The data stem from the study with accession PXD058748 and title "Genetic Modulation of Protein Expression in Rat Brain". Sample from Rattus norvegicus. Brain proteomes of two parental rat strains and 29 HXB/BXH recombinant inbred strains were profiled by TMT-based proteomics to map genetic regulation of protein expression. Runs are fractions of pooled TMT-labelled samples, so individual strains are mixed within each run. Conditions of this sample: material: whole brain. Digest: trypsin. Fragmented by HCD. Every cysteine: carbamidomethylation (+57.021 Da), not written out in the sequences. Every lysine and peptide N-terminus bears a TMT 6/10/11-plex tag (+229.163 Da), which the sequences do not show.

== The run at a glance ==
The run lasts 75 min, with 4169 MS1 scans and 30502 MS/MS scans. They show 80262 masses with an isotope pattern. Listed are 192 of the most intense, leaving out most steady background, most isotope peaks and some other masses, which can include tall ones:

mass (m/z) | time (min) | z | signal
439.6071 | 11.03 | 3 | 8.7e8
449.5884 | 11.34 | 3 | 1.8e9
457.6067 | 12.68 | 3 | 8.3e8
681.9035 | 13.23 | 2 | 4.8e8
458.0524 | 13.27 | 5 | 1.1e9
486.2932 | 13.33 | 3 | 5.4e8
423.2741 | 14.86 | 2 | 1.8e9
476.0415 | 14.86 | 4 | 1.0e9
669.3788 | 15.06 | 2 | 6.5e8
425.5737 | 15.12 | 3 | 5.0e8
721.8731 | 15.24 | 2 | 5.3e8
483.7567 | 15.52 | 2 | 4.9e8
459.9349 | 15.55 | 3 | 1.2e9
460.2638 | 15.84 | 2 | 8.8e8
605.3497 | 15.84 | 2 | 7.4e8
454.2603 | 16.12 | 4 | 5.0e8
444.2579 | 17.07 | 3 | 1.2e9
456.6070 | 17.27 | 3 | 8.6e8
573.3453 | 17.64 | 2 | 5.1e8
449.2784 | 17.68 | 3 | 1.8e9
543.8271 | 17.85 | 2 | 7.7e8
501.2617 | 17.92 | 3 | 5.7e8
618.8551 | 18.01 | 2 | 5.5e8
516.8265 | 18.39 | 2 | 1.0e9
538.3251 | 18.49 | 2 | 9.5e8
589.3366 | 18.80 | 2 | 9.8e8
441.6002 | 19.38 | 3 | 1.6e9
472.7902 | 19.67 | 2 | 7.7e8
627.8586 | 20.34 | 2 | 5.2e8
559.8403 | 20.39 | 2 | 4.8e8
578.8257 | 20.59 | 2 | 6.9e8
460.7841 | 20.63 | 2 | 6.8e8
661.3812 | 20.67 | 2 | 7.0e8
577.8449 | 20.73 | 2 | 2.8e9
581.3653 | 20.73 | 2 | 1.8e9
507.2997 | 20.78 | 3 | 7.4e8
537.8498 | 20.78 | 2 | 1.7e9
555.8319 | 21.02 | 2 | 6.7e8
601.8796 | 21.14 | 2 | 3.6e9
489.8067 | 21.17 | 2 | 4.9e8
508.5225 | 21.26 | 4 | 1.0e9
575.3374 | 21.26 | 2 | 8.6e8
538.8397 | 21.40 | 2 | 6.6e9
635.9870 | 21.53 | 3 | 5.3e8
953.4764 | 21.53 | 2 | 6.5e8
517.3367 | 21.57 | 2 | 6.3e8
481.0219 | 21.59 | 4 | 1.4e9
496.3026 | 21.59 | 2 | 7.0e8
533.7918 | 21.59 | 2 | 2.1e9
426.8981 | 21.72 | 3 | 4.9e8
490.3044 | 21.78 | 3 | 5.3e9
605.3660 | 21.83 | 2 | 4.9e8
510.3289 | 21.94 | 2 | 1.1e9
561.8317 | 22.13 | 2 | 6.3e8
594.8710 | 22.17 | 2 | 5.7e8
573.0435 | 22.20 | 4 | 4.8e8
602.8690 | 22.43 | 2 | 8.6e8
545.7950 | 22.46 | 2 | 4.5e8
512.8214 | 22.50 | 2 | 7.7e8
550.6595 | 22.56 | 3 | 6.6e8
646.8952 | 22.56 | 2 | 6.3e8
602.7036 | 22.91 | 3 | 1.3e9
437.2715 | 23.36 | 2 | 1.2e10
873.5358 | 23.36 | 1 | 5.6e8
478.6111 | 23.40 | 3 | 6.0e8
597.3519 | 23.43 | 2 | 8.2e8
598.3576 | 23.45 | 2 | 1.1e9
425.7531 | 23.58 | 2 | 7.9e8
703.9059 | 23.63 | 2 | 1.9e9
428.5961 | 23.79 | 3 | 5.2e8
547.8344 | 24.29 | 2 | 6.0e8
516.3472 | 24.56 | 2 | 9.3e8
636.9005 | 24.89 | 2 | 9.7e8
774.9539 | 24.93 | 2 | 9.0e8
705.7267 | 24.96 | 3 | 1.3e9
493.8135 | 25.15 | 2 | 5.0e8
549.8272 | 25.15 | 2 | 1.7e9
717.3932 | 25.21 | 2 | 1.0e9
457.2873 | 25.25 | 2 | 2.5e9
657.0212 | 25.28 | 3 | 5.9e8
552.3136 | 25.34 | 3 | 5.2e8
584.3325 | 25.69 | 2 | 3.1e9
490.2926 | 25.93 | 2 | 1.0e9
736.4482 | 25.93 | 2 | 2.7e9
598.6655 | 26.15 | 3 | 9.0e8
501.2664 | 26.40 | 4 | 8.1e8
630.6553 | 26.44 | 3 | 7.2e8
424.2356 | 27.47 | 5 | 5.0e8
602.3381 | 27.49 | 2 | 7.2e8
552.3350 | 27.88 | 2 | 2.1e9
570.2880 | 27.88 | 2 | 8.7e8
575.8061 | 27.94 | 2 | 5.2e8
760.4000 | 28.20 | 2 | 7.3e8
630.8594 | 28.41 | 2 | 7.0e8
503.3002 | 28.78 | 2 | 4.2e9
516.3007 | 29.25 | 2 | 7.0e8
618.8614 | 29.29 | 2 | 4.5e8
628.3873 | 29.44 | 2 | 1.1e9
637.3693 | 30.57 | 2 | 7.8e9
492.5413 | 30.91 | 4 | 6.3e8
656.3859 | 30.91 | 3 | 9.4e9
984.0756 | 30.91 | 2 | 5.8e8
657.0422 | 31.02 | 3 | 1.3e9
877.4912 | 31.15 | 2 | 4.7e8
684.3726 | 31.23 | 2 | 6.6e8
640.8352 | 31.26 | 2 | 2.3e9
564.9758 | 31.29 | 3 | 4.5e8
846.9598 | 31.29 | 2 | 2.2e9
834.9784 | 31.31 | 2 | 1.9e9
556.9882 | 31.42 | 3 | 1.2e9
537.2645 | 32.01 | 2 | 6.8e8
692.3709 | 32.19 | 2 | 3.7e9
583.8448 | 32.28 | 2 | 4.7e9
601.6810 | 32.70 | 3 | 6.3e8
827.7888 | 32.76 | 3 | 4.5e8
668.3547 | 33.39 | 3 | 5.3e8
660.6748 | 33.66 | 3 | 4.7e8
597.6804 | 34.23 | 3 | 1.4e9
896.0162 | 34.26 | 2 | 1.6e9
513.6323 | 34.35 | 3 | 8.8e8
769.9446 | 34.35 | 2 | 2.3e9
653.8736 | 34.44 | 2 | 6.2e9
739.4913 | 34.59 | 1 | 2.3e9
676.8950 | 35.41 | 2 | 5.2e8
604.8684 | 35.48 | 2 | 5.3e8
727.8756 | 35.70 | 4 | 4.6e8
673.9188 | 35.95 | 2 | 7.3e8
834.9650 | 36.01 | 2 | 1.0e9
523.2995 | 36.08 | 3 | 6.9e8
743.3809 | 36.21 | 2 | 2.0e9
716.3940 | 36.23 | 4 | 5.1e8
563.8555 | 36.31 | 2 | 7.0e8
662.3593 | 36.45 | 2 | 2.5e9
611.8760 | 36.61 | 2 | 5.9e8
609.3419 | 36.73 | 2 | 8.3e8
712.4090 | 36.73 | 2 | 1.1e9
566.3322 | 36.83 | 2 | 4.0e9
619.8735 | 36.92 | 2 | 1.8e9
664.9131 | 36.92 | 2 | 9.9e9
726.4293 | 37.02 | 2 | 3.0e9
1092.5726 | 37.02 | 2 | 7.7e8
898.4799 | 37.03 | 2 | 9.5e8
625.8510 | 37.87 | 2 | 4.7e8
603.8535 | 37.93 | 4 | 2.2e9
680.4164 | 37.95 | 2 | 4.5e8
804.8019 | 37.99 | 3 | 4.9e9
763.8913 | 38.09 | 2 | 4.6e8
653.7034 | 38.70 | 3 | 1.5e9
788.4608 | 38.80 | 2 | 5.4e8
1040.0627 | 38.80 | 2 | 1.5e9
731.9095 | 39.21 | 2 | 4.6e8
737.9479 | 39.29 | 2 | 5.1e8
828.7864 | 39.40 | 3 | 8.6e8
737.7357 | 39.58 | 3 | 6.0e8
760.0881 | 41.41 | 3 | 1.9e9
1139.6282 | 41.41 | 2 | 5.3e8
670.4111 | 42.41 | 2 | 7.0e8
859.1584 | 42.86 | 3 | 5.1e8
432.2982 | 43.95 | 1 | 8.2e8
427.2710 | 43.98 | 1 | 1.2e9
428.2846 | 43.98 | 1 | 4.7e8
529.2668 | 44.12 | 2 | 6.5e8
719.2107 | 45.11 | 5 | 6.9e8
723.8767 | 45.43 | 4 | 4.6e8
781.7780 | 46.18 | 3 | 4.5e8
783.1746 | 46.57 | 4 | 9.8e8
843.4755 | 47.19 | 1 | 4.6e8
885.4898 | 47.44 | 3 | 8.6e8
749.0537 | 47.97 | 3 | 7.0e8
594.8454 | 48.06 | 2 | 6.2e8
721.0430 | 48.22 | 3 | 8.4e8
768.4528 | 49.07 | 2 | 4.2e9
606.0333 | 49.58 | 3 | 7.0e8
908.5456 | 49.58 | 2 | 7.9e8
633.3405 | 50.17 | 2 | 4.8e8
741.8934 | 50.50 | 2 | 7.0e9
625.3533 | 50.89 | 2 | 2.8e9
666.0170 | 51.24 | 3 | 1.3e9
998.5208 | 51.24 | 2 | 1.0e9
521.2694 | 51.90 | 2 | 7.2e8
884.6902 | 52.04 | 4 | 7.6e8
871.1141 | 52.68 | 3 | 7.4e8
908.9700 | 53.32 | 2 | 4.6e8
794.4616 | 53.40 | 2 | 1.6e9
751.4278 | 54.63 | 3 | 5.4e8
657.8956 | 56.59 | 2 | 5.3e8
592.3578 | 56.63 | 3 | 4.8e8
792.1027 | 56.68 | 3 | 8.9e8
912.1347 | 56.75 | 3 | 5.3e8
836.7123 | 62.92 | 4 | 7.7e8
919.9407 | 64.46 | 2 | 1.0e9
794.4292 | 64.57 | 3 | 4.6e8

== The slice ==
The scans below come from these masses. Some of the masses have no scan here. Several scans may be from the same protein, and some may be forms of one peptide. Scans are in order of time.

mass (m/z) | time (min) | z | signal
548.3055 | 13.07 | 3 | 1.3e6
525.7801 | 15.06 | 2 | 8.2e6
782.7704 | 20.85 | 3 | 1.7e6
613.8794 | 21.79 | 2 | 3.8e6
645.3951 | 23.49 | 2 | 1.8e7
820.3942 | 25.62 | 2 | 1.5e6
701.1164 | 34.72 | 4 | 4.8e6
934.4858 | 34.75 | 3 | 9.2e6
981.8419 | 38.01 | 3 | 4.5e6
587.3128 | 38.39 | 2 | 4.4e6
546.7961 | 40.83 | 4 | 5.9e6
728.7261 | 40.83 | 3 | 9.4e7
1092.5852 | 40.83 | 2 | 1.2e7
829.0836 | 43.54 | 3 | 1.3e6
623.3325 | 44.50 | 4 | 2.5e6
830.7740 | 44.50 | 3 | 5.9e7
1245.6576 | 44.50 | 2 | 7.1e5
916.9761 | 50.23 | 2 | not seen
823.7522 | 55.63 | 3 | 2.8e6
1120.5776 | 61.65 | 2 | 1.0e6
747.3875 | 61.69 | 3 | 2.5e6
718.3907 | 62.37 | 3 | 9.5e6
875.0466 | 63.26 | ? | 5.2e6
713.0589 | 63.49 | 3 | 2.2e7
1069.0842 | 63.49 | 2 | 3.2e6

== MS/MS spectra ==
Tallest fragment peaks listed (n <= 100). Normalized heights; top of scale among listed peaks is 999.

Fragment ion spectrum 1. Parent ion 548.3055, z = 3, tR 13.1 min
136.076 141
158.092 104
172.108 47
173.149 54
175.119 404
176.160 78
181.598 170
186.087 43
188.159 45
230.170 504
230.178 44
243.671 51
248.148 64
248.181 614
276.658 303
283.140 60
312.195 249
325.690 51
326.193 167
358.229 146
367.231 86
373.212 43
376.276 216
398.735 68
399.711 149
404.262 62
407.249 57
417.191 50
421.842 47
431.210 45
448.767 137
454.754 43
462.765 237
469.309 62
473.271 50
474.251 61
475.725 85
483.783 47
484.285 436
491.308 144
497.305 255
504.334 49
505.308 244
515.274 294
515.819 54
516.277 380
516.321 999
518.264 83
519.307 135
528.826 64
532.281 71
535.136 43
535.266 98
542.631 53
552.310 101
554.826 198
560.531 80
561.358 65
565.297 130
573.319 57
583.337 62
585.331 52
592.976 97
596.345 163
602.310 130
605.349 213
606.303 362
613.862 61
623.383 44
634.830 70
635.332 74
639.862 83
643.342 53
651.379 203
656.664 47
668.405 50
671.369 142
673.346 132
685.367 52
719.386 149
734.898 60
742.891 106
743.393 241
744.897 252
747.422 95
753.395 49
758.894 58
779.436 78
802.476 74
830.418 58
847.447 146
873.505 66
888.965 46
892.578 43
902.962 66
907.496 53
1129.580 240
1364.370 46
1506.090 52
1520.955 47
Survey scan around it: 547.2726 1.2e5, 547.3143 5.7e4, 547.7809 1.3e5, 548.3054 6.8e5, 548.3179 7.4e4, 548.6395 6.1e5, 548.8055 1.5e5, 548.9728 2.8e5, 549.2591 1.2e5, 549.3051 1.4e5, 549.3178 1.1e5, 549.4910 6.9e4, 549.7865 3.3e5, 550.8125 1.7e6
Ion assignments: 175.119 = y1 | 535.266 = y4 | 606.303 = y5 | 719.386 = y6 | 847.447 = y7 | 1129.580 = y10 | 565.297 = y10²⁺ | 643.342 = y11²⁺ | 358.229 = b1 | 668.405 = b4 | 398.735 = b5²⁺ | 462.765 = b6²⁺ | 519.307 = b7²⁺ | 554.826 = b8²⁺ | 605.349 = b9²⁺ | 685.367 = b10²⁺ | 734.898 = b11²⁺ | 158.092 = y1-NH3 | 417.191 = y3-NH3 | 830.418 = y7-NH3 | 634.830 = y11-NH3²⁺ | 497.305 = b2-NH3 | 651.379 = b4-NH3 | 326.193 = b4-NH3²⁺ | 779.436 = b5-NH3 | 907.496 = b6-NH3 | 596.345 = b9-H2O²⁺ | 542.631 = p-NH3³⁺ | 283.140 = int PGQ | 230.170 = cleaved tag | 635.332 = y11-NH3²⁺ isotope
Best candidate: QRPGQQIATCVR
P(correct): 99%
Not ruled out: none

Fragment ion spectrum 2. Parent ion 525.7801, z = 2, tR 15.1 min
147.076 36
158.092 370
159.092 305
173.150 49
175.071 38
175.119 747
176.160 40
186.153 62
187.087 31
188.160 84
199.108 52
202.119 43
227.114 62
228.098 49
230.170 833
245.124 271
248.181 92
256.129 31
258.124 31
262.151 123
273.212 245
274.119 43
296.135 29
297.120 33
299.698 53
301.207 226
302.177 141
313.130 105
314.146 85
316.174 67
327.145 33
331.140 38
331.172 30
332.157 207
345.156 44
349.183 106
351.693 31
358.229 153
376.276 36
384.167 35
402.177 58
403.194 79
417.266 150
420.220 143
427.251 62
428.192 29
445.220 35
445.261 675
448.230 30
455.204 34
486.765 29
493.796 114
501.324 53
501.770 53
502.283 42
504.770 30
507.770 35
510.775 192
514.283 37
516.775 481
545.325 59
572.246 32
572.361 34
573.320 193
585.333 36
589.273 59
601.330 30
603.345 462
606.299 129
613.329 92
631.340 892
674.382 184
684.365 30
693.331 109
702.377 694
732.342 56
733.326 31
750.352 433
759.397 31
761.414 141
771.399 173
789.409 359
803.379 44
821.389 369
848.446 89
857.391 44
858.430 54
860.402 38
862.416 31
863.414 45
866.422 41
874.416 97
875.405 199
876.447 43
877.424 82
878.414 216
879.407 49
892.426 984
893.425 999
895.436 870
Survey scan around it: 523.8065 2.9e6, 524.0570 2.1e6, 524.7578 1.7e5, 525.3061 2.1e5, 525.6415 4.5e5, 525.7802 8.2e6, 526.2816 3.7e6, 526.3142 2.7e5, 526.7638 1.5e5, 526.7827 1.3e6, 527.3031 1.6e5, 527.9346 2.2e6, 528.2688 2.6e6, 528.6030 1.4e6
Ion assignments: 175.119 = y1 | 262.151 = y2 | 349.183 = y3 | 420.220 = y4 | 606.299 = y5 | 693.331 = y6 | 750.352 = y7 | 301.207 = b1 | 358.229 = b2 | 445.261 = b3 | 631.340 = b4 | 702.377 = b5 | 789.409 = b6 | 876.447 = b7 | 158.092 = y1-NH3 | 245.124 = y2-NH3 | 331.172 = y3-H2O | 332.157 = y3-NH3 | 403.194 = y4-NH3 | 589.273 = y5-NH3 | 732.342 = y7-H2O | 733.326 = y7-NH3 | 427.251 = b3-H2O | 613.329 = b4-H2O | 684.365 = b5-H2O | 771.399 = b6-H2O | 858.430 = b7-H2O | 273.212 = a1 | 417.266 = a3 | 603.345 = a4 | 674.382 = a5 | 761.414 = a6 | 848.446 = a7 | 516.775 = p-H2O²⁺ | 147.076 = int SS-CO | 175.071 = int SS | 258.124 = int WA | 274.119 = int SW | 313.130 = int GSW-H2O | 327.145 = int SWA-H2O | 331.140 = int GSW | 345.156 = int SWA | 402.177 = int GSWA | 159.092 = W immonium | 230.170 = cleaved tag
Best candidate: AGSWASSR
P(correct): 99%
Not ruled out: none

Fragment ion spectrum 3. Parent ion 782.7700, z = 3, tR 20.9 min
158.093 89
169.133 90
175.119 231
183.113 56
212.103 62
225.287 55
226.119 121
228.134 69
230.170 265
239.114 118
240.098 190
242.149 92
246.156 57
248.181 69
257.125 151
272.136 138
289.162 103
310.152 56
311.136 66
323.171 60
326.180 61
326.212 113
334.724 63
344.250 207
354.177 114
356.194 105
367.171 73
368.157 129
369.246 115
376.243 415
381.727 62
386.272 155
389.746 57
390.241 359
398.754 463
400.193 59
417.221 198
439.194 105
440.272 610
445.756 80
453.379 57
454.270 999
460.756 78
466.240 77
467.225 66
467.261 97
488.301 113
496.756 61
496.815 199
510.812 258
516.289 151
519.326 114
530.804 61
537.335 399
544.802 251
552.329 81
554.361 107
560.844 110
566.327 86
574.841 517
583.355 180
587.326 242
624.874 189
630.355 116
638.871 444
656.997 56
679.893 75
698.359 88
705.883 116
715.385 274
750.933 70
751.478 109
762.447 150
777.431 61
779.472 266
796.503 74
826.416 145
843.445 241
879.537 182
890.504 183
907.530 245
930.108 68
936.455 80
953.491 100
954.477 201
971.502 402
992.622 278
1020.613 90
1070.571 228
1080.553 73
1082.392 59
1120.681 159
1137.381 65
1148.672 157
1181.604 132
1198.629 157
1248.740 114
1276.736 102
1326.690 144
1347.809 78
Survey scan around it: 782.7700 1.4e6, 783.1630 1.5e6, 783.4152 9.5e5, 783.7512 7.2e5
Ion assignments: 175.119 = y1 | 289.162 = y2 | 417.221 = y3 | 516.289 = y4 | 587.326 = y5 | 715.385 = y6 | 843.445 = y7 | 971.502 = y8 | 1070.571 = y9 | 1198.629 = y10 | 1326.690 = y11 | 386.272 = b1 | 554.361 = b3 | 326.212 = b4²⁺ | 779.472 = b5 | 390.241 = b5²⁺ | 907.530 = b6 | 454.270 = b6²⁺ | 1020.613 = b7 | 510.812 = b7²⁺ | 1148.672 = b8 | 574.841 = b8²⁺ | 1276.736 = b9 | 638.871 = b9²⁺ | 158.093 = y1-NH3 | 272.136 = y2-NH3 | 400.193 = y3-NH3 | 698.359 = y6-NH3 | 826.416 = y7-NH3 | 954.477 = y8-NH3 | 1181.604 = y10-NH3 | 537.335 = b3-NH3 | 762.447 = b5-NH3 | 381.727 = b5-NH3²⁺ | 890.504 = b6-NH3 | 445.756 = b6-NH3²⁺ | 566.327 = b8-NH3²⁺ | 630.355 = b9-NH3²⁺ | 679.893 = b10-NH3²⁺ | 751.478 = a5 | 879.537 = a6 | 992.622 = a7 | 1120.681 = a8 | 1248.740 = a9 | 226.119 = int PQ | 228.134 = int QV | 242.149 = int QI | 257.125 = int QQ | 354.177 = int PQQ | 356.194 = int QQV | 467.261 = int PQQI | 230.170 = cleaved tag
Best candidate: RPAPQQIQQVQQQAVQNR
P(correct): 99%
Not ruled out: none

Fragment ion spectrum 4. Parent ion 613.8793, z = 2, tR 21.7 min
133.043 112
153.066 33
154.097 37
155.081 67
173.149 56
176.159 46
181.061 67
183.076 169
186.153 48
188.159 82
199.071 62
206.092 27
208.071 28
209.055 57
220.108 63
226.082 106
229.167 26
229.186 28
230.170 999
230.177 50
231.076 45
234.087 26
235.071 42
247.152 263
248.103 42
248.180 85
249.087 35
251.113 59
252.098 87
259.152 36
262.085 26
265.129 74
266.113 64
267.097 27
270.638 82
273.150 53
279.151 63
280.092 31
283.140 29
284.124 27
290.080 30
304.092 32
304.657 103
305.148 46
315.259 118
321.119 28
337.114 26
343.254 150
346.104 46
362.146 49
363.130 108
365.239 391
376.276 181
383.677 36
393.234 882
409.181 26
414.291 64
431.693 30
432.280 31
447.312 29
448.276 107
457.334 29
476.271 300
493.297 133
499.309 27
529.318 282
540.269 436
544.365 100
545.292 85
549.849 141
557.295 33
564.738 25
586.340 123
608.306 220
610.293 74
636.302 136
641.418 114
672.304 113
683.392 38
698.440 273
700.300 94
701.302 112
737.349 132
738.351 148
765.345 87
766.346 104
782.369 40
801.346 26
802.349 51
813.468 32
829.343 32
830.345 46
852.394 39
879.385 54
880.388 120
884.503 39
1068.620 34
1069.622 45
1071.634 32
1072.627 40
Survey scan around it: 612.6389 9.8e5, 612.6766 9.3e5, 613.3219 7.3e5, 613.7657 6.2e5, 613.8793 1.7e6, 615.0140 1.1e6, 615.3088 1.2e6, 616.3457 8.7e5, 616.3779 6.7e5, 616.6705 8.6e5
Ion assignments: 376.276 = y1 | 447.312 = y2 | 544.365 = y3 | 641.418 = y4 | 698.440 = y5 | 813.468 = y6 | 884.503 = y7 | 343.254 = b1 | 414.291 = b2 | 529.318 = b3 | 586.340 = b4 | 683.392 = b5 | 315.259 = a1 | 230.170 = cleaved tag
Best candidate: LADGPPAK
P(correct): 99%
Not ruled out: none

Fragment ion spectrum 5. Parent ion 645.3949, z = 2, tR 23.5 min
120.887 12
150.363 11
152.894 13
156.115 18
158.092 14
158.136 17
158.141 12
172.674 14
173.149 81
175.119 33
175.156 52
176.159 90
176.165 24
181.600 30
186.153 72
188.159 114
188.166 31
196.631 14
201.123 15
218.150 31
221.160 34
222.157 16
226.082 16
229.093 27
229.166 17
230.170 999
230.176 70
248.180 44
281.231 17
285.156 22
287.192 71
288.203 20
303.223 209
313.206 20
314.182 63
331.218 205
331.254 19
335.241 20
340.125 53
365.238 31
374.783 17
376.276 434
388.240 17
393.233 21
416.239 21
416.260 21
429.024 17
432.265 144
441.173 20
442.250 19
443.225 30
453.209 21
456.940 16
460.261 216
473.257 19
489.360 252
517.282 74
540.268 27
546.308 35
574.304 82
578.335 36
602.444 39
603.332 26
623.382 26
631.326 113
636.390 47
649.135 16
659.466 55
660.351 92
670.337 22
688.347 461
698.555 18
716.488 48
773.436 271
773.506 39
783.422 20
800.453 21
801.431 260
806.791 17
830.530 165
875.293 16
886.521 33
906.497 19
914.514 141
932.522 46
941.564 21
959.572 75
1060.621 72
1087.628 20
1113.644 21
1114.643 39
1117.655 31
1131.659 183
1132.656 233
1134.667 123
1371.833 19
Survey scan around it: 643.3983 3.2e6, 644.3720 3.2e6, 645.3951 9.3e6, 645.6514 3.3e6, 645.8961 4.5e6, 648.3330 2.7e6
Ion assignments: 376.276 = y1 | 489.360 = y2 | 602.444 = y3 | 659.466 = y4 | 716.488 = y5 | 773.506 = y6 | 830.530 = y7 | 959.572 = y8 | 331.218 = b1 | 460.261 = b2 | 517.282 = b3 | 574.304 = b4 | 631.326 = b5 | 688.347 = b6 | 801.431 = b7 | 914.514 = b8 | 941.564 = y8-H2O | 442.250 = b2-H2O | 670.337 = b6-H2O | 783.422 = b7-H2O | 303.223 = a1 | 432.265 = a2 | 546.308 = a4 | 603.332 = a5 | 660.351 = a6 | 773.436 = a7 | 886.521 = a8 | 636.390 = p-H2O²⁺ | 229.093 = int GGGG | 285.156 = int GGGI | 230.170 = cleaved tag
Best candidate: TEGGGGILK
P(correct): 99%
Not ruled out: none

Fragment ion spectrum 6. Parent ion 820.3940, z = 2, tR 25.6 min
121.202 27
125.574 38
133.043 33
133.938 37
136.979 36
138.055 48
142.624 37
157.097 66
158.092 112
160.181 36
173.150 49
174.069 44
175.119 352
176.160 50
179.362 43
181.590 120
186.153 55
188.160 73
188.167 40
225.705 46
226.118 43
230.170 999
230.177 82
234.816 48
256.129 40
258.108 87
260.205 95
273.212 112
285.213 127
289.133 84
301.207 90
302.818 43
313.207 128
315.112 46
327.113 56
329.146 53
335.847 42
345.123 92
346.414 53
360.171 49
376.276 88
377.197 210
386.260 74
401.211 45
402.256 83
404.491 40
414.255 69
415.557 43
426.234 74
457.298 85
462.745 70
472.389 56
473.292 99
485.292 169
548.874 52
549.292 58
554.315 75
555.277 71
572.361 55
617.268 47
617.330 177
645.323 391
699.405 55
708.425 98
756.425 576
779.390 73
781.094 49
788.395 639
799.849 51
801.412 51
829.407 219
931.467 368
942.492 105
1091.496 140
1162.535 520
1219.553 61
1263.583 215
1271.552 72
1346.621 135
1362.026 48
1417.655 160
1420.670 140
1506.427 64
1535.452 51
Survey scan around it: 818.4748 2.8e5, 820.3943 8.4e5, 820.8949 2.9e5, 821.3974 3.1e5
Ion assignments: 175.119 = y1 | 377.197 = y3 | 931.467 = y8 | 1091.496 = y9 | 1162.535 = y10 | 549.292 = b3 | 1263.583 = b9 | 158.092 = y1-NH3 | 289.133 = y2-NH3 | 360.171 = y3-NH3 | 617.268 = y5-NH3 | 414.255 = b2-CH4SO | 485.292 = b3-CH4SO | 645.323 = b4-CH4SO | 829.407 = b6-CH4SO | 942.492 = b7-CH4SO | 788.395 = p-CH4SO²⁺ | 327.113 = int CPS-H2O | 329.146 = int QEA | 345.123 = int CPS | 426.234 = int PSLQ | 555.277 = int PSLQE | 133.043 = C(cam) immonium | 230.170 = cleaved tag
Best candidate: M(+15.99)TACPSLQEAMR
P(correct): 90%
Not ruled out: none

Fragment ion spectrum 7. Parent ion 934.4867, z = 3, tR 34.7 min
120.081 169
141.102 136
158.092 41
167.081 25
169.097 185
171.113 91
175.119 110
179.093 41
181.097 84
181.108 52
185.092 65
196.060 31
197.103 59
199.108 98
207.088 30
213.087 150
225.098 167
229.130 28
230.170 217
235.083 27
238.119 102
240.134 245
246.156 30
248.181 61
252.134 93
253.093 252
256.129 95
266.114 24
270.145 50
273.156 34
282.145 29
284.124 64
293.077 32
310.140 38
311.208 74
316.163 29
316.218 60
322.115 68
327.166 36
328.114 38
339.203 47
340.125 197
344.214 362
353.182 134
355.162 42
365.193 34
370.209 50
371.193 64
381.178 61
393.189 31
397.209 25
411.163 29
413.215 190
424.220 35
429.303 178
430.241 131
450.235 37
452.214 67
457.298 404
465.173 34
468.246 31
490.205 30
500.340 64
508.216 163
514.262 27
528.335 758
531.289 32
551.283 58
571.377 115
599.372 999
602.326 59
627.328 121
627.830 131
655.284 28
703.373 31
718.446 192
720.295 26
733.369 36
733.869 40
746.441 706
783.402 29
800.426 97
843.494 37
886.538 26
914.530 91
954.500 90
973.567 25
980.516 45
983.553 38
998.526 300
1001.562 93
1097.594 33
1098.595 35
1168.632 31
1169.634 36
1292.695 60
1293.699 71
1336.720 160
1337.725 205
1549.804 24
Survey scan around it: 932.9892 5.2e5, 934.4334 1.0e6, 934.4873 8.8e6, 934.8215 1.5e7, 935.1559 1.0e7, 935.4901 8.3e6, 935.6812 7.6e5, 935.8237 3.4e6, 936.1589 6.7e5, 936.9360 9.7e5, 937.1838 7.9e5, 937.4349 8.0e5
Ion assignments: 175.119 = y1 | 246.156 = y2 | 430.241 = y4 | 531.289 = y5 | 602.326 = y6 | 703.373 = y7 | 800.426 = y8 | 998.526 = y10 | 1097.594 = y11 | 1168.632 = y12 | 1336.720 = y14 | 344.214 = b1 | 457.298 = b2 | 528.335 = b3 | 599.372 = b4 | 746.441 = b5 | 843.494 = b6 | 914.530 = b7 | 1001.562 = b8 | 627.328 = b10²⁺ | 733.369 = b12²⁺ | 158.092 = y1-NH3 | 229.130 = y2-NH3 | 316.163 = y3-NH3 | 413.215 = y4-NH3 | 514.262 = y5-NH3 | 783.402 = y8-NH3 | 980.516 = y10-H2O | 983.553 = b8-H2O | 316.218 = a1 | 429.303 = a2 | 500.340 = a3 | 571.377 = a4 | 718.446 = a5 | 886.538 = a7 | 973.567 = a8 | 141.102 = int PA-CO | 167.081 = int PS-H2O | 169.097 = int PA | 171.113 = int AV | 181.097 = int PT-H2O | 185.092 = int PS | 197.103 = int SH-CO | 199.108 = int PT | 207.088 = int SH-H2O | 213.087 = int DP | 225.098 = int SH | 238.119 = int PAS-H2O | 240.134 = int PAA | 252.134 = int PTA-H2O | 253.093 = int HD | 256.129 = int PAS | 270.145 = int PTA | 284.124 = int DPA | 310.140 = int PDP | 322.115 = int SHD-H2O | 328.114 = int DPD | 339.203 = int PAAV | 340.125 = int SHD | 355.162 = int DPAA | 371.193 = int TPTA | 381.178 = int PDPA | 393.189 = int PASH | 397.209 = int PTPT | 411.163 = int ASHD | 452.214 = int PDPAA | 465.173 = int HDPD | 468.246 = int PTPTA | 508.216 = int PASHD | 551.283 = int PDPAAV | 120.081 = F immonium | 230.170 = cleaved tag | 627.830 = b10²⁺ isotope | 733.869 = b12²⁺ isotope | 1098.595 = y11 isotope | 1169.634 = y12 isotope | 1337.725 = y14 isotope
Best candidate: NLAAFPASHDPDPAAVPTPTATPSAR
P(correct): 99%
Not ruled out: none

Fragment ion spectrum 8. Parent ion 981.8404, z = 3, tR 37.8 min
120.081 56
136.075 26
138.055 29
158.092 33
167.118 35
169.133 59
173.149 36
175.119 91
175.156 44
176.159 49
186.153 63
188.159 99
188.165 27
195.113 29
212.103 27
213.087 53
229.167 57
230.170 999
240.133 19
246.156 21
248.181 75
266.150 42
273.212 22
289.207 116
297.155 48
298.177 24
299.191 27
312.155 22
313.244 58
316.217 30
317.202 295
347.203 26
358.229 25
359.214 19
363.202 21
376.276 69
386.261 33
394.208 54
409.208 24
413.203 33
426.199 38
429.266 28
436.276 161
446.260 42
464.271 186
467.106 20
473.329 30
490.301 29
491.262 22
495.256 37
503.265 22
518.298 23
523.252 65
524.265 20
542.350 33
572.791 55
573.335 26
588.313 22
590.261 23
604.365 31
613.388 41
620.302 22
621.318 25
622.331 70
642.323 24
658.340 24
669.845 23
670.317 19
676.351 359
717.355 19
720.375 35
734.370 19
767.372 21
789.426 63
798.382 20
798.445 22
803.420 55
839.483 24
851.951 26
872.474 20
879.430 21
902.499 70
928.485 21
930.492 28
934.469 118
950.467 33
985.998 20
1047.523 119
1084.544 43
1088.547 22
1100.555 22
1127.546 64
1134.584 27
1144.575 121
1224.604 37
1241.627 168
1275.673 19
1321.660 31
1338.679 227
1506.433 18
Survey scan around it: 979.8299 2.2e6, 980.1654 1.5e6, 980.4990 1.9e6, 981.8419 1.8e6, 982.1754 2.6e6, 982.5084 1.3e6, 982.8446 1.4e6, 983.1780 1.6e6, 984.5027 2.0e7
Ion assignments: 175.119 = y1 | 246.156 = y2 | 347.203 = y3 | 622.331 = y5 | 879.430 = y7 | 950.467 = y8 | 1047.523 = y9 | 524.265 = y9²⁺ | 1144.575 = y10 | 572.791 = y10²⁺ | 1241.627 = y11 | 621.318 = y11²⁺ | 1338.679 = y12 | 669.845 = y12²⁺ | 928.485 = y14²⁺ | 985.998 = y15²⁺ | 1134.584 = y18²⁺ | 317.202 = b1 | 464.271 = b2 | 676.351 = b4 | 872.474 = b6 | 1088.547 = b8 | 803.420 = b10²⁺ | 851.951 = b11²⁺ | 158.092 = y1-NH3 | 1127.546 = y10-NH3 | 1224.604 = y11-NH3 | 1321.660 = y12-NH3 | 446.260 = b2-H2O | 658.340 = b4-H2O | 289.207 = a1 | 436.276 = a2 | 167.118 = int PP-CO | 195.113 = int PP | 213.087 = int PD | 266.150 = int PPA | 297.155 = int PAQ | 298.177 = int PVT | 312.155 = int DPV | 363.202 = int PPPA | 394.208 = int PPAQ | 409.208 = int PDPV | 413.203 = int DPVT | 426.199 = int PAQE | 490.301 = int CK-CO | 491.262 = int PPPAQ | 518.298 = int CK | 523.252 = int PPAQE | 588.313 = int PPPPAQ | 620.302 = int PPPAQE | 670.317 = int PPAQEF | 734.370 = int TDCK | 930.492 = int PVTDCK | 120.081 = F immonium | 230.170 = cleaved tag
Best candidate: SFPDPVTDCKPPPPAQEFQTAR
P(correct): 99%
Not ruled out: none

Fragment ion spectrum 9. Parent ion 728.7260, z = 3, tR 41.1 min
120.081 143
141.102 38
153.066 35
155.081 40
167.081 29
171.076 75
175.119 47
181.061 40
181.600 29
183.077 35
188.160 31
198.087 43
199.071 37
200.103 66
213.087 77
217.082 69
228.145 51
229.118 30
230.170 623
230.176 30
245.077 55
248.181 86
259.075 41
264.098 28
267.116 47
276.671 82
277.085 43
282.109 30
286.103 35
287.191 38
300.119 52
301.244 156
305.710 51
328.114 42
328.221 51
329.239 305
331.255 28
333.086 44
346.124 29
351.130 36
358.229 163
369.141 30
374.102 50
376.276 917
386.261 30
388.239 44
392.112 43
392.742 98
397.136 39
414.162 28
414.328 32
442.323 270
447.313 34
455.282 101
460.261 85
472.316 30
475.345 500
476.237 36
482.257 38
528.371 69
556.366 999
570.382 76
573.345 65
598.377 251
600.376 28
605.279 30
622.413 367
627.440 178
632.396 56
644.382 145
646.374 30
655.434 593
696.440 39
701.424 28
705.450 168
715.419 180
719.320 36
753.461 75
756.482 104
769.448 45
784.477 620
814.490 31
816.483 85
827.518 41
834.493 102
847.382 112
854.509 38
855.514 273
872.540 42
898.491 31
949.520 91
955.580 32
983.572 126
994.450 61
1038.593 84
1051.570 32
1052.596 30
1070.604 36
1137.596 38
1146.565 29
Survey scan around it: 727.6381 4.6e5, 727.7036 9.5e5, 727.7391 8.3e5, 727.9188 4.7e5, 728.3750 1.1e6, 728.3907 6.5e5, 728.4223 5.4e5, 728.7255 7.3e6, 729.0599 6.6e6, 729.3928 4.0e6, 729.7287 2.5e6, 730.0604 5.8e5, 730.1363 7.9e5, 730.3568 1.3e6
Ion assignments: 376.276 = y1 | 475.345 = y2 | 622.413 = y3 | 769.448 = y4 | 898.491 = y5 | 329.239 = b1 | 442.323 = b2 | 556.366 = b3 | 655.434 = b4 | 784.477 = b5 | 855.514 = b6 | 983.572 = b7 | 1070.604 = b8 | 705.450 = y4-CH4SO | 834.493 = y5-CH4SO | 949.520 = y6-CH4SO | 1137.596 = y8-CH4SO | 1052.596 = b8-H2O | 301.244 = a1 | 414.328 = a2 | 528.371 = a3 | 627.440 = a4 | 756.482 = a5 | 827.518 = a6 | 955.580 = a7 | 199.071 = int TD-H2O | 200.103 = int AQ | 217.082 = int TD | 229.118 = int VE | 245.077 = int DE | 259.075 = int EM(+15.99)-H2O | 277.085 = int EM(+15.99) | 328.114 = int TDE-H2O | 346.124 = int TDE | 374.102 = int DEM(+15.99)-H2O | 392.112 = int DEM(+15.99) | 120.081 = F immonium | 230.170 = cleaved tag
Best candidate: VLNVEAQSTDEM(+15.99)FVK
P(correct): 99%
Not ruled out: none

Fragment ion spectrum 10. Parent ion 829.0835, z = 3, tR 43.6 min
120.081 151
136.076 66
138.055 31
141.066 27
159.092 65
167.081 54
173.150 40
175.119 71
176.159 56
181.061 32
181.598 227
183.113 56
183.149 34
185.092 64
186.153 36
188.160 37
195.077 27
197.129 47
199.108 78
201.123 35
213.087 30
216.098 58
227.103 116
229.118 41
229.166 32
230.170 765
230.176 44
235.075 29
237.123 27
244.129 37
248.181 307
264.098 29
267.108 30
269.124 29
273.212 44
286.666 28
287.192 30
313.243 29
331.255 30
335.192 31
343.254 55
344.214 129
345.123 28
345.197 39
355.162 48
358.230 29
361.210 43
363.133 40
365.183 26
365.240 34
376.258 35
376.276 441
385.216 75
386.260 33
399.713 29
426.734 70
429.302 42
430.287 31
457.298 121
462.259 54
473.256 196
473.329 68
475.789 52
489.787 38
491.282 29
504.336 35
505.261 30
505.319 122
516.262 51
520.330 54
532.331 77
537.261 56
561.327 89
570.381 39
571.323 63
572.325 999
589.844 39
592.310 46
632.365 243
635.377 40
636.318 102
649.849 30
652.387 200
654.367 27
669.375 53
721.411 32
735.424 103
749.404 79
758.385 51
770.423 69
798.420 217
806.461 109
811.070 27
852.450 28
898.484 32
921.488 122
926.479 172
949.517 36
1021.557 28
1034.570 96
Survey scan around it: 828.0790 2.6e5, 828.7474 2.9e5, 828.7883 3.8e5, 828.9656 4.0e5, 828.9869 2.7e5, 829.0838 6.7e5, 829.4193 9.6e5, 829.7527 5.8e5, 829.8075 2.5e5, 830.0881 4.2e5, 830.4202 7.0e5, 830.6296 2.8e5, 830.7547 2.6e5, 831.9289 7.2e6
Ion assignments: 376.276 = y1 | 505.319 = y2 | 652.387 = y3 | 344.214 = b1 | 457.298 = b2 | 572.325 = b3 | 669.375 = b4 | 798.420 = b5 | 926.479 = b6 | 735.424 = y4-CH4SO | 806.461 = y5-CH4SO | 852.450 = y5-H2O | 921.488 = y6-CH4SO | 1034.570 = y7-CH4SO | 429.302 = a2 | 770.423 = a5 | 898.484 = a6 | 345.123 = int QM(+15.99)S-H2O | 355.162 = int PEQ | 363.133 = int QM(+15.99)S | 120.081 = F immonium | 230.170 = cleaved tag
Best candidate: NLDPEQM(+15.99)SQVLDAM(+15.99)FEK
P(correct): 99%
Not ruled out: none

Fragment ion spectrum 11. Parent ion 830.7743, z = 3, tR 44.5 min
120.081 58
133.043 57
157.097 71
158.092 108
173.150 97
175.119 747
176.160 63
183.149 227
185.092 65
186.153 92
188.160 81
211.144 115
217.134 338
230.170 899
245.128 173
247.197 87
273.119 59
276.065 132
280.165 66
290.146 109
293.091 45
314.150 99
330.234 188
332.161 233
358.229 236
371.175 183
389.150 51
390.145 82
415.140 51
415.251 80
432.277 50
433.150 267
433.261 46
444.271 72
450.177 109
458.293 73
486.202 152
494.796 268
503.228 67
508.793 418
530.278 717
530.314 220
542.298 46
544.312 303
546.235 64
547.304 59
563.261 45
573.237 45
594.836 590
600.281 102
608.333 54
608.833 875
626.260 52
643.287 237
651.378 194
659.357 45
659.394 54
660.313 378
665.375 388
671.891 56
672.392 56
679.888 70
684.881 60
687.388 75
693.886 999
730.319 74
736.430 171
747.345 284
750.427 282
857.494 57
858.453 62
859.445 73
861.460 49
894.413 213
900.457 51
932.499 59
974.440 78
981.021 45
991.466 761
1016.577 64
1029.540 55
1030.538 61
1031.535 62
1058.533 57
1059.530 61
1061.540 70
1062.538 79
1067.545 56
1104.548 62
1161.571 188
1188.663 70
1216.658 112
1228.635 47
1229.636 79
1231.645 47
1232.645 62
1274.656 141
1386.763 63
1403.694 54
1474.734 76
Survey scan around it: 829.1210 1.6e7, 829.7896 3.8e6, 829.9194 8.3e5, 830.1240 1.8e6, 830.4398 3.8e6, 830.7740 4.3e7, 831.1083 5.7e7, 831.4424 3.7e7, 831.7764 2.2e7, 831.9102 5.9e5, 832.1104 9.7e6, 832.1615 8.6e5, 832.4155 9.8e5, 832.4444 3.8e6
Ion assignments: 175.119 = y1 | 290.146 = y2 | 450.177 = y3 | 563.261 = y4 | 660.313 = y5 | 747.345 = y6 | 894.413 = y7 | 991.466 = y8 | 1104.548 = y9 | 1161.571 = y10 | 1274.656 = y11 | 1403.694 = y12 | 1474.734 = y13 | 981.021 = y15²⁺ | 358.229 = b1 | 415.251 = b2 | 530.278 = b3 | 444.271 = b4²⁺ | 1016.577 = b5 | 508.793 = b5²⁺ | 544.312 = b6²⁺ | 1216.658 = b7 | 608.833 = b7²⁺ | 665.375 = b8²⁺ | 1386.763 = b9 | 693.886 = b9²⁺ | 750.427 = b10²⁺ | 158.092 = y1-NH3 | 273.119 = y2-NH3 | 433.150 = y3-NH3 | 546.235 = y4-NH3 | 643.287 = y5-NH3 | 730.319 = y6-NH3 | 974.440 = y8-NH3 | 1058.533 = y17-NH3²⁺ | 684.881 = b9-H2O²⁺ | 330.234 = a1 | 1188.663 = a7 | 157.097 = int SP-CO | 183.149 = int LP-CO | 185.092 = int SP | 211.144 = int LP | 217.134 = int PF-CO | 245.128 = int PF | 276.065 = int CD | 314.150 = int PFS-H2O | 332.161 = int PFS | 371.175 = int PLC | 389.150 = int LCD | 486.202 = int PLCD | 530.314 = int GDK | 542.298 = int PFSPL | 659.357 = int GDKE | 687.388 = int KEAE | 120.081 = F immonium | 133.043 = C(cam) immonium | 230.170 = cleaved tag
Best candidate: QGDKEAELGLPFSPLCDR
P(correct): 99%
Not ruled out: none

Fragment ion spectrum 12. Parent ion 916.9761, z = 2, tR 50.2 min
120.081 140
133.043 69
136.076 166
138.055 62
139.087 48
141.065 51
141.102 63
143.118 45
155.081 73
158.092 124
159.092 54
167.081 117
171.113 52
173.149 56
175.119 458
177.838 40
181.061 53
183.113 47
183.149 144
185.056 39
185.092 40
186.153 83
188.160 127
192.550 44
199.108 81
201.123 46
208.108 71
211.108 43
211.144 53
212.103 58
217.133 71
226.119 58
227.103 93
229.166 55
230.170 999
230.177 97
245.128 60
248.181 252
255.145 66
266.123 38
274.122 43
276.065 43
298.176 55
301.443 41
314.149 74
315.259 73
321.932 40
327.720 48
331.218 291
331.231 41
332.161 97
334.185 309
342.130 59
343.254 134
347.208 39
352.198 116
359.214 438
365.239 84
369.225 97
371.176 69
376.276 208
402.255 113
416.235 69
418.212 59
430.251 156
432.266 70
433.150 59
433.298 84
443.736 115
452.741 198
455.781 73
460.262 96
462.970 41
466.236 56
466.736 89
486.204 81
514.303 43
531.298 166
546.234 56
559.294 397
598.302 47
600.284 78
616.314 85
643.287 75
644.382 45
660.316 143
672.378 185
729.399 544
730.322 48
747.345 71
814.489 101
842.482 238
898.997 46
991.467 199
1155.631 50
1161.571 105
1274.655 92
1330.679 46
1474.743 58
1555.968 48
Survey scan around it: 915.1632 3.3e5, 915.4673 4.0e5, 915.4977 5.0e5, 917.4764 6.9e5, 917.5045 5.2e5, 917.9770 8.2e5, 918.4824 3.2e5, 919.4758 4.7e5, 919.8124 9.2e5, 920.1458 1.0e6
Compared with scan 11, this peptide measures about 657.36 Da lighter. Shared peaks include scan 11's y1, y5, y6, y8, y10, y11 and y13. Shifted by that mass: scan 11's b5 to 359.214 (b1 here), b7 to 559.294 (b3 here), b9 to 729.399 (b5 here).
Ion assignments: 175.119 = y1 | 660.316 = y5 | 747.345 = y6 | 991.467 = y8 | 1161.571 = y10 | 1274.655 = y11 | 1474.743 = y13 | 359.214 = b1 | 430.251 = b2 | 559.294 = b3 | 672.378 = b4 | 729.399 = b5 | 842.482 = b6 | 158.092 = y1-NH3 | 433.150 = y3-NH3 | 546.234 = y4-NH3 | 643.287 = y5-NH3 | 730.322 = y6-NH3 | 1155.631 = b9-H2O | 331.218 = a1 | 402.255 = a2 | 531.298 = a3 | 644.382 = a4 | 814.489 = a6 | 298.176 = int SPL | 314.149 = int PFS-H2O | 332.161 = int PFS | 371.176 = int PLC | 486.204 = int PLCD | 120.081 = F immonium | 133.043 = C(cam) immonium | 230.170 = cleaved tag
Best candidate: EAELGLPFSPLCDR
P(correct): 99%
Not ruled out: none

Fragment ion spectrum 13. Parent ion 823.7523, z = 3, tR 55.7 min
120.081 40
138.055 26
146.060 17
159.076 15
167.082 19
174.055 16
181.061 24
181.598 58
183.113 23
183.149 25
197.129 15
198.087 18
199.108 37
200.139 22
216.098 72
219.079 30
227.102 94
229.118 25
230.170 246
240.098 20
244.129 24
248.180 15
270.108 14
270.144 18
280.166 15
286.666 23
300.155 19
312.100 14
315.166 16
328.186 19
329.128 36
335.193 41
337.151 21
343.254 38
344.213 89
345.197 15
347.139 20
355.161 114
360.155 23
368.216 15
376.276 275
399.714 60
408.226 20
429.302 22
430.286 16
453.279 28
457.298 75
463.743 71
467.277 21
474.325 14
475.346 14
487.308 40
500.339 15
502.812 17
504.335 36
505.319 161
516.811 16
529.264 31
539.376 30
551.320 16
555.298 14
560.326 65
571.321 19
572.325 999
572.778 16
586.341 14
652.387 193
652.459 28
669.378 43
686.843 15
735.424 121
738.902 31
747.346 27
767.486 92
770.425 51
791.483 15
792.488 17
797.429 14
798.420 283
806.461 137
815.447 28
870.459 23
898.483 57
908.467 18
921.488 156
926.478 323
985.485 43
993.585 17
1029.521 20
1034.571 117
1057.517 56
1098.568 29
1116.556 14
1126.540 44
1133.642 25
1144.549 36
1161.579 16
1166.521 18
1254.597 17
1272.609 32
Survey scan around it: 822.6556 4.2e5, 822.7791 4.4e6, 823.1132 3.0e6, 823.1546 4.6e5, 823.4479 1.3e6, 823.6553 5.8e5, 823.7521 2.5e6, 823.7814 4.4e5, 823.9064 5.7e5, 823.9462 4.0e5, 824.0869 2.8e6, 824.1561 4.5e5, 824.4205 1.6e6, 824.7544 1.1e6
Compared with scan 10, this peptide measures about 15.99 Da lighter. Shared peaks include that scan's b2, b3, b4, b5, b6, y1, y2 and y3.
Ion assignments: 376.276 = y1 | 505.319 = y2 | 652.387 = y3 | 870.459 = y5 | 985.485 = y6 | 1098.568 = y7 | 344.213 = b1 | 457.298 = b2 | 572.325 = b3 | 669.378 = b4 | 798.420 = b5 | 926.478 = b6 | 1057.517 = b7 | 1144.549 = b8 | 1272.609 = b9 | 487.308 = y2-H2O | 735.424 = y4-CH4SO | 806.461 = y5-CH4SO | 921.488 = y6-CH4SO | 1034.571 = y7-CH4SO | 1133.642 = y8-CH4SO | 555.298 = b3-NH3 | 908.467 = b6-H2O | 1126.540 = b8-H2O | 1254.597 = b9-H2O | 429.302 = a2 | 770.425 = a5 | 898.483 = a6 | 1029.521 = a7 | 1116.556 = a8 | 198.087 = int SQ-H2O | 199.108 = int PE-CO | 216.098 = int SQ | 219.079 = int MS | 227.102 = int PE | 229.118 = int LD | 300.155 = int LDA | 315.166 = int SQV | 328.186 = int VLD | 329.128 = int QMS-H2O | 337.151 = int PEQ-H2O | 347.139 = int QMS | 355.161 = int PEQ | 120.081 = F immonium | 230.170 = cleaved tag
Best candidate: NLDPEQMSQVLDAM(+15.99)FEK
P(correct): 99%
Not ruled out: none

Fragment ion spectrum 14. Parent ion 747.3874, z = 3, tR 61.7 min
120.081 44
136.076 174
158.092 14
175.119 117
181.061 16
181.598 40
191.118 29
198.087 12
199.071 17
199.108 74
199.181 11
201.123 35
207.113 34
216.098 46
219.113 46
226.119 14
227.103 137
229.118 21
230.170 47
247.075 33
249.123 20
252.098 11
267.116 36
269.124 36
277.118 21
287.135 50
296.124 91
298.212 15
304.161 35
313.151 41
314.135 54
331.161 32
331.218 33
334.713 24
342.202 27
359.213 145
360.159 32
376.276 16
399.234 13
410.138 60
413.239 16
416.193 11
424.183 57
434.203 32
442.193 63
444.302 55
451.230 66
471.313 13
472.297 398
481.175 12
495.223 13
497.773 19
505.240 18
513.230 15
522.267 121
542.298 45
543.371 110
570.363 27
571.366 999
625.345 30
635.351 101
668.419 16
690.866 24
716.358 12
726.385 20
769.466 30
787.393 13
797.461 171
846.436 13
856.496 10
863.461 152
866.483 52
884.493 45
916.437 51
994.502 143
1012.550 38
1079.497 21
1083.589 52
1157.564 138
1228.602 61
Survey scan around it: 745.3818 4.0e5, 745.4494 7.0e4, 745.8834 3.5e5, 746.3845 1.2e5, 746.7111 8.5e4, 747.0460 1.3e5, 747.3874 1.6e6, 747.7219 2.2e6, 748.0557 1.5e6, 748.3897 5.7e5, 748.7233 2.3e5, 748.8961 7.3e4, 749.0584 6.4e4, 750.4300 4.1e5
Ion assignments: 175.119 = y1 | 304.161 = y2 | 451.230 = y3 | 226.119 = y3²⁺ | 522.267 = y4 | 635.351 = y5 | 863.461 = y7 | 994.502 = y8 | 1157.564 = y9 | 1228.602 = y10 | 359.213 = b1 | 472.297 = b2 | 571.366 = b3 | 668.419 = b4 | 797.461 = b5 | 884.493 = b6 | 1012.550 = b7 | 1083.589 = b8 | 158.092 = y1-NH3 | 287.135 = y2-NH3 | 434.203 = y3-NH3 | 505.240 = y4-NH3 | 846.436 = y7-NH3 | 866.483 = b6-H2O | 331.218 = a1 | 444.302 = a2 | 543.371 = a3 | 769.466 = a5 | 856.496 = a6 | 191.118 = int AF-CO | 198.087 = int SQ-H2O | 199.108 = int PE-CO | 201.123 = int DL-CO | 216.098 = int SQ | 219.113 = int AF | 227.103 = int PE | 229.118 = int DL | 247.075 = int MD | 249.123 = int FE-CO | 277.118 = int FE | 296.124 = int PES-H2O | 298.212 = int LLA | 314.135 = int PES | 342.202 = int DLL | 360.159 = int MDL | 410.138 = int YMD | 413.239 = int DLLA | 442.193 = int PESQ | 481.175 = int AYMD | 513.230 = int PESQA | 120.081 = F immonium | 136.076 = Y immonium | 230.170 = cleaved tag
Best candidate: ELVPESQAYMDLLAFER
P(correct): 99%
Not ruled out: none

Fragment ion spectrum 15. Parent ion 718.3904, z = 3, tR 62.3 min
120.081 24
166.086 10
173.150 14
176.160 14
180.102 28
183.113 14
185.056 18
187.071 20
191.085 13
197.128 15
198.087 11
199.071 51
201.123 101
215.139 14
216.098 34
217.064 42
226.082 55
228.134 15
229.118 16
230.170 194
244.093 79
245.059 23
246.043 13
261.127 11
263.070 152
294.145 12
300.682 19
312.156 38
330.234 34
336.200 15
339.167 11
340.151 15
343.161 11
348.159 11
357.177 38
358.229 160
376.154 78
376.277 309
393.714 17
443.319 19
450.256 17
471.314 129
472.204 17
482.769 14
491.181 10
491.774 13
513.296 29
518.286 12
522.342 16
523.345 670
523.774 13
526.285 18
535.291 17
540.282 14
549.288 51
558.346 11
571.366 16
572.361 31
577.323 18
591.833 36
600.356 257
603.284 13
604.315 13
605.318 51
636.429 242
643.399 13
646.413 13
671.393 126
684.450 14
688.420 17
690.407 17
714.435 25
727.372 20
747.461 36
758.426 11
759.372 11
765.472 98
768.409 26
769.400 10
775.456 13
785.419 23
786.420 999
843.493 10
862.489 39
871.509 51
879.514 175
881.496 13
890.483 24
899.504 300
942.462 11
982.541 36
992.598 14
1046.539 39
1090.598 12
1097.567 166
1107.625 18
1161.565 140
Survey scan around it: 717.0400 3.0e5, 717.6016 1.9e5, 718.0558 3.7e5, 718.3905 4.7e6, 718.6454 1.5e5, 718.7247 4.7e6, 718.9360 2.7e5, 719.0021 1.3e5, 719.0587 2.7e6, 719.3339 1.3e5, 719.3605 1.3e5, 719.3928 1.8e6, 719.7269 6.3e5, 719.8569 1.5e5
Ion assignments: 376.277 = y1 | 523.345 = y2 | 636.429 = y3 | 765.472 = y4 | 879.514 = y5 | 992.598 = y6 | 1107.625 = y7 | 358.229 = b1 | 471.314 = b2 | 600.356 = b3 | 671.393 = b4 | 786.420 = b5 | 899.504 = b6 | 1046.539 = b7 | 1161.565 = b8 | 747.461 = y4-H2O | 862.489 = y5-NH3 | 1090.598 = y7-NH3 | 768.409 = b5-H2O | 769.400 = b5-NH3 | 881.496 = b6-H2O | 982.541 = b7-CH4SO | 1097.567 = b8-CH4SO | 330.234 = a1 | 443.319 = a2 | 572.361 = a3 | 643.399 = a4 | 758.426 = a5 | 871.509 = a6 | 187.071 = int AD | 201.123 = int DI-CO | 216.098 = int NE-CO | 226.082 = int NE-H2O | 228.134 = int IN | 229.118 = int DI | 244.093 = int NE | 261.127 = int IM(+15.99) | 263.070 = int M(+15.99)D | 339.167 = int INE-H2O | 343.161 = int DIN | 357.177 = int INE | 376.154 = int DIM(+15.99) | 472.204 = int DINE | 491.181 = int DIM(+15.99)D | 120.081 = F immonium | 230.170 = cleaved tag
Best candidate: QLEADIM(+15.99)DINEIFK
P(correct): 99%
Not ruled out: none

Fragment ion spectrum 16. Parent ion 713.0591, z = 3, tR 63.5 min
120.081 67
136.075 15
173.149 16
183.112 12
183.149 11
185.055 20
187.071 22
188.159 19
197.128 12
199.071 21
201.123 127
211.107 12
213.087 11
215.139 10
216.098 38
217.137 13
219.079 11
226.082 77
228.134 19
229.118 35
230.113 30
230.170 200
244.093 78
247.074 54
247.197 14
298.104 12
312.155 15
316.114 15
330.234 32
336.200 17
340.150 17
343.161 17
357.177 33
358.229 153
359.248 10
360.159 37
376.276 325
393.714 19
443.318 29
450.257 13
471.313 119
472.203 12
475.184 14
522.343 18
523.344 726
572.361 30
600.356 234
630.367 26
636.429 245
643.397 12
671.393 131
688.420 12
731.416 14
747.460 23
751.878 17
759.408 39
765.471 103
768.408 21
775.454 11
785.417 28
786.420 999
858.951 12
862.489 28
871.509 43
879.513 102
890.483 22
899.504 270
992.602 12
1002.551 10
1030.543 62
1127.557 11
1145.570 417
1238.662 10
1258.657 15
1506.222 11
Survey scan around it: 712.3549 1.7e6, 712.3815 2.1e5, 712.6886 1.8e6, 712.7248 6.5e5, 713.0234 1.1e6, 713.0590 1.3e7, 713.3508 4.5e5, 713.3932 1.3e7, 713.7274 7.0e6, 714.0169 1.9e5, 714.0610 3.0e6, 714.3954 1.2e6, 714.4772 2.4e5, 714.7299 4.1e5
Compared with scan 15, the neutral mass is about 15.99 Da lighter. The peaks in common include that scan's b5, b6, y1, y2, y3, y4, y5 and y6. Moved by the same mass: that scan's b7 to 1030.543, b8 to 1145.570.
Ion assignments: 376.276 = y1 | 523.344 = y2 | 636.429 = y3 | 765.471 = y4 | 879.513 = y5 | 992.602 = y6 | 1238.662 = y8 | 358.229 = b1 | 471.313 = b2 | 600.356 = b3 | 671.393 = b4 | 786.420 = b5 | 899.504 = b6 | 1030.543 = b7 | 1145.570 = b8 | 1258.657 = b9 | 359.248 = y1-NH3 | 747.460 = y4-H2O | 862.489 = y5-NH3 | 768.408 = b5-H2O | 1127.557 = b8-H2O | 330.234 = a1 | 443.318 = a2 | 572.361 = a3 | 643.397 = a4 | 871.509 = a6 | 1002.551 = a7 | 187.071 = int AD | 201.123 = int DI-CO | 216.098 = int NE-CO | 219.079 = int MD-CO | 226.082 = int NE-H2O | 228.134 = int IN | 229.118 = int DI | 244.093 = int NE | 247.074 = int MD | 298.104 = int EAD-H2O | 316.114 = int EAD | 343.161 = int DIN | 357.177 = int INE | 360.159 = int DIM | 472.203 = int DINE | 475.184 = int DIMD | 120.081 = F immonium | 230.170 = cleaved tag
Best candidate: QLEADIMDINEIFK
P(correct): 99%
Not ruled out: none

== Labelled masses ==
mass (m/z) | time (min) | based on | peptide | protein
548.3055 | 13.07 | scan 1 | QRPGQQIATCVR | Csde1
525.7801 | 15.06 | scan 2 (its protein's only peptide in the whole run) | AGSWASSR | Patj (rests on one peptide)
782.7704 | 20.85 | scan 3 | RPAPQQIQQVQQQAVQNR | Smarcd1
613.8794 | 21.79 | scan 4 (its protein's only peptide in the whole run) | LADGPPAK | Peak1 (rests on one peptide)
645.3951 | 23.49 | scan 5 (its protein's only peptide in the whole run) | TEGGGGILK | Tmem51 (rests on one peptide)
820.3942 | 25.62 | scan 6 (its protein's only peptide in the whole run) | M(+15.99)TACPSLQEAMR | Kndc1 (rests on one peptide)
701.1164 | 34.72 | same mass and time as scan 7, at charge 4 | NLAAFPASHDPDPAAVPTPTATPSAR | Mink1
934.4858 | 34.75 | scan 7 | NLAAFPASHDPDPAAVPTPTATPSAR | Mink1
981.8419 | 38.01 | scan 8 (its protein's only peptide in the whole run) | SFPDPVTDCKPPPPAQEFQTAR | Ralgapb (rests on one peptide)
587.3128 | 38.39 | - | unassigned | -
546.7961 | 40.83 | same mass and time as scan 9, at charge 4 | VLNVEAQSTDEM(+15.99)FVK | Cd47 (or a close relative)
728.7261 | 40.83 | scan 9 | VLNVEAQSTDEM(+15.99)FVK | Cd47 (or a close relative)
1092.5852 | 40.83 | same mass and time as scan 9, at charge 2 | VLNVEAQSTDEM(+15.99)FVK | Cd47 (or a close relative)
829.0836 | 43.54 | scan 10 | NLDPEQM(+15.99)SQVLDAM(+15.99)FEK | Prkar2b
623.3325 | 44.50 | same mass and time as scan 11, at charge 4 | QGDKEAELGLPFSPLCDR | Pde1b
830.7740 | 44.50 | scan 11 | QGDKEAELGLPFSPLCDR | Pde1b
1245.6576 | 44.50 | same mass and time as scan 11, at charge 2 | QGDKEAELGLPFSPLCDR | Pde1b
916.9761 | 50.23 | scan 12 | EAELGLPFSPLCDR | Pde1b (or a close relative)
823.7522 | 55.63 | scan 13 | NLDPEQMSQVLDAM(+15.99)FEK | Prkar2b
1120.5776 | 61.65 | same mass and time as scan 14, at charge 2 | ELVPESQAYMDLLAFER | Smarcd1
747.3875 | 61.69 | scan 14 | ELVPESQAYMDLLAFER | Smarcd1
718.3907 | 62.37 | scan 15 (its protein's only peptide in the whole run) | QLEADIM(+15.99)DINEIFK | Stx7 (rests on one peptide)
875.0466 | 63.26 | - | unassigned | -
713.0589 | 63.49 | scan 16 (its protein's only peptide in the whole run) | QLEADIMDINEIFK | Stx7 (rests on one peptide)
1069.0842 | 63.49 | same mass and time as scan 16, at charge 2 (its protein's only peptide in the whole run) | QLEADIMDINEIFK | Stx7 (rests on one peptide)

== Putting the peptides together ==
- Scans 3 and 14: 2 peptides of SWI/SNF related, matrix associated, actin dependent regulator of chromatin, subfamily d, member 1 (Smarcd1, D3ZBS9). These scans cover residues 177-194 and 214-230 of its 590 residues.
- Scans 11 and 12: 2 peptides of Dual specificity calcium/calmodulin-dependent 3',5'-cyclic nucleotide phosphodiesterase 1B (Pde1b, Q01066). These scans cover residues 394-411 of its 535 residues. 1 of the peptides could also come from a close relative.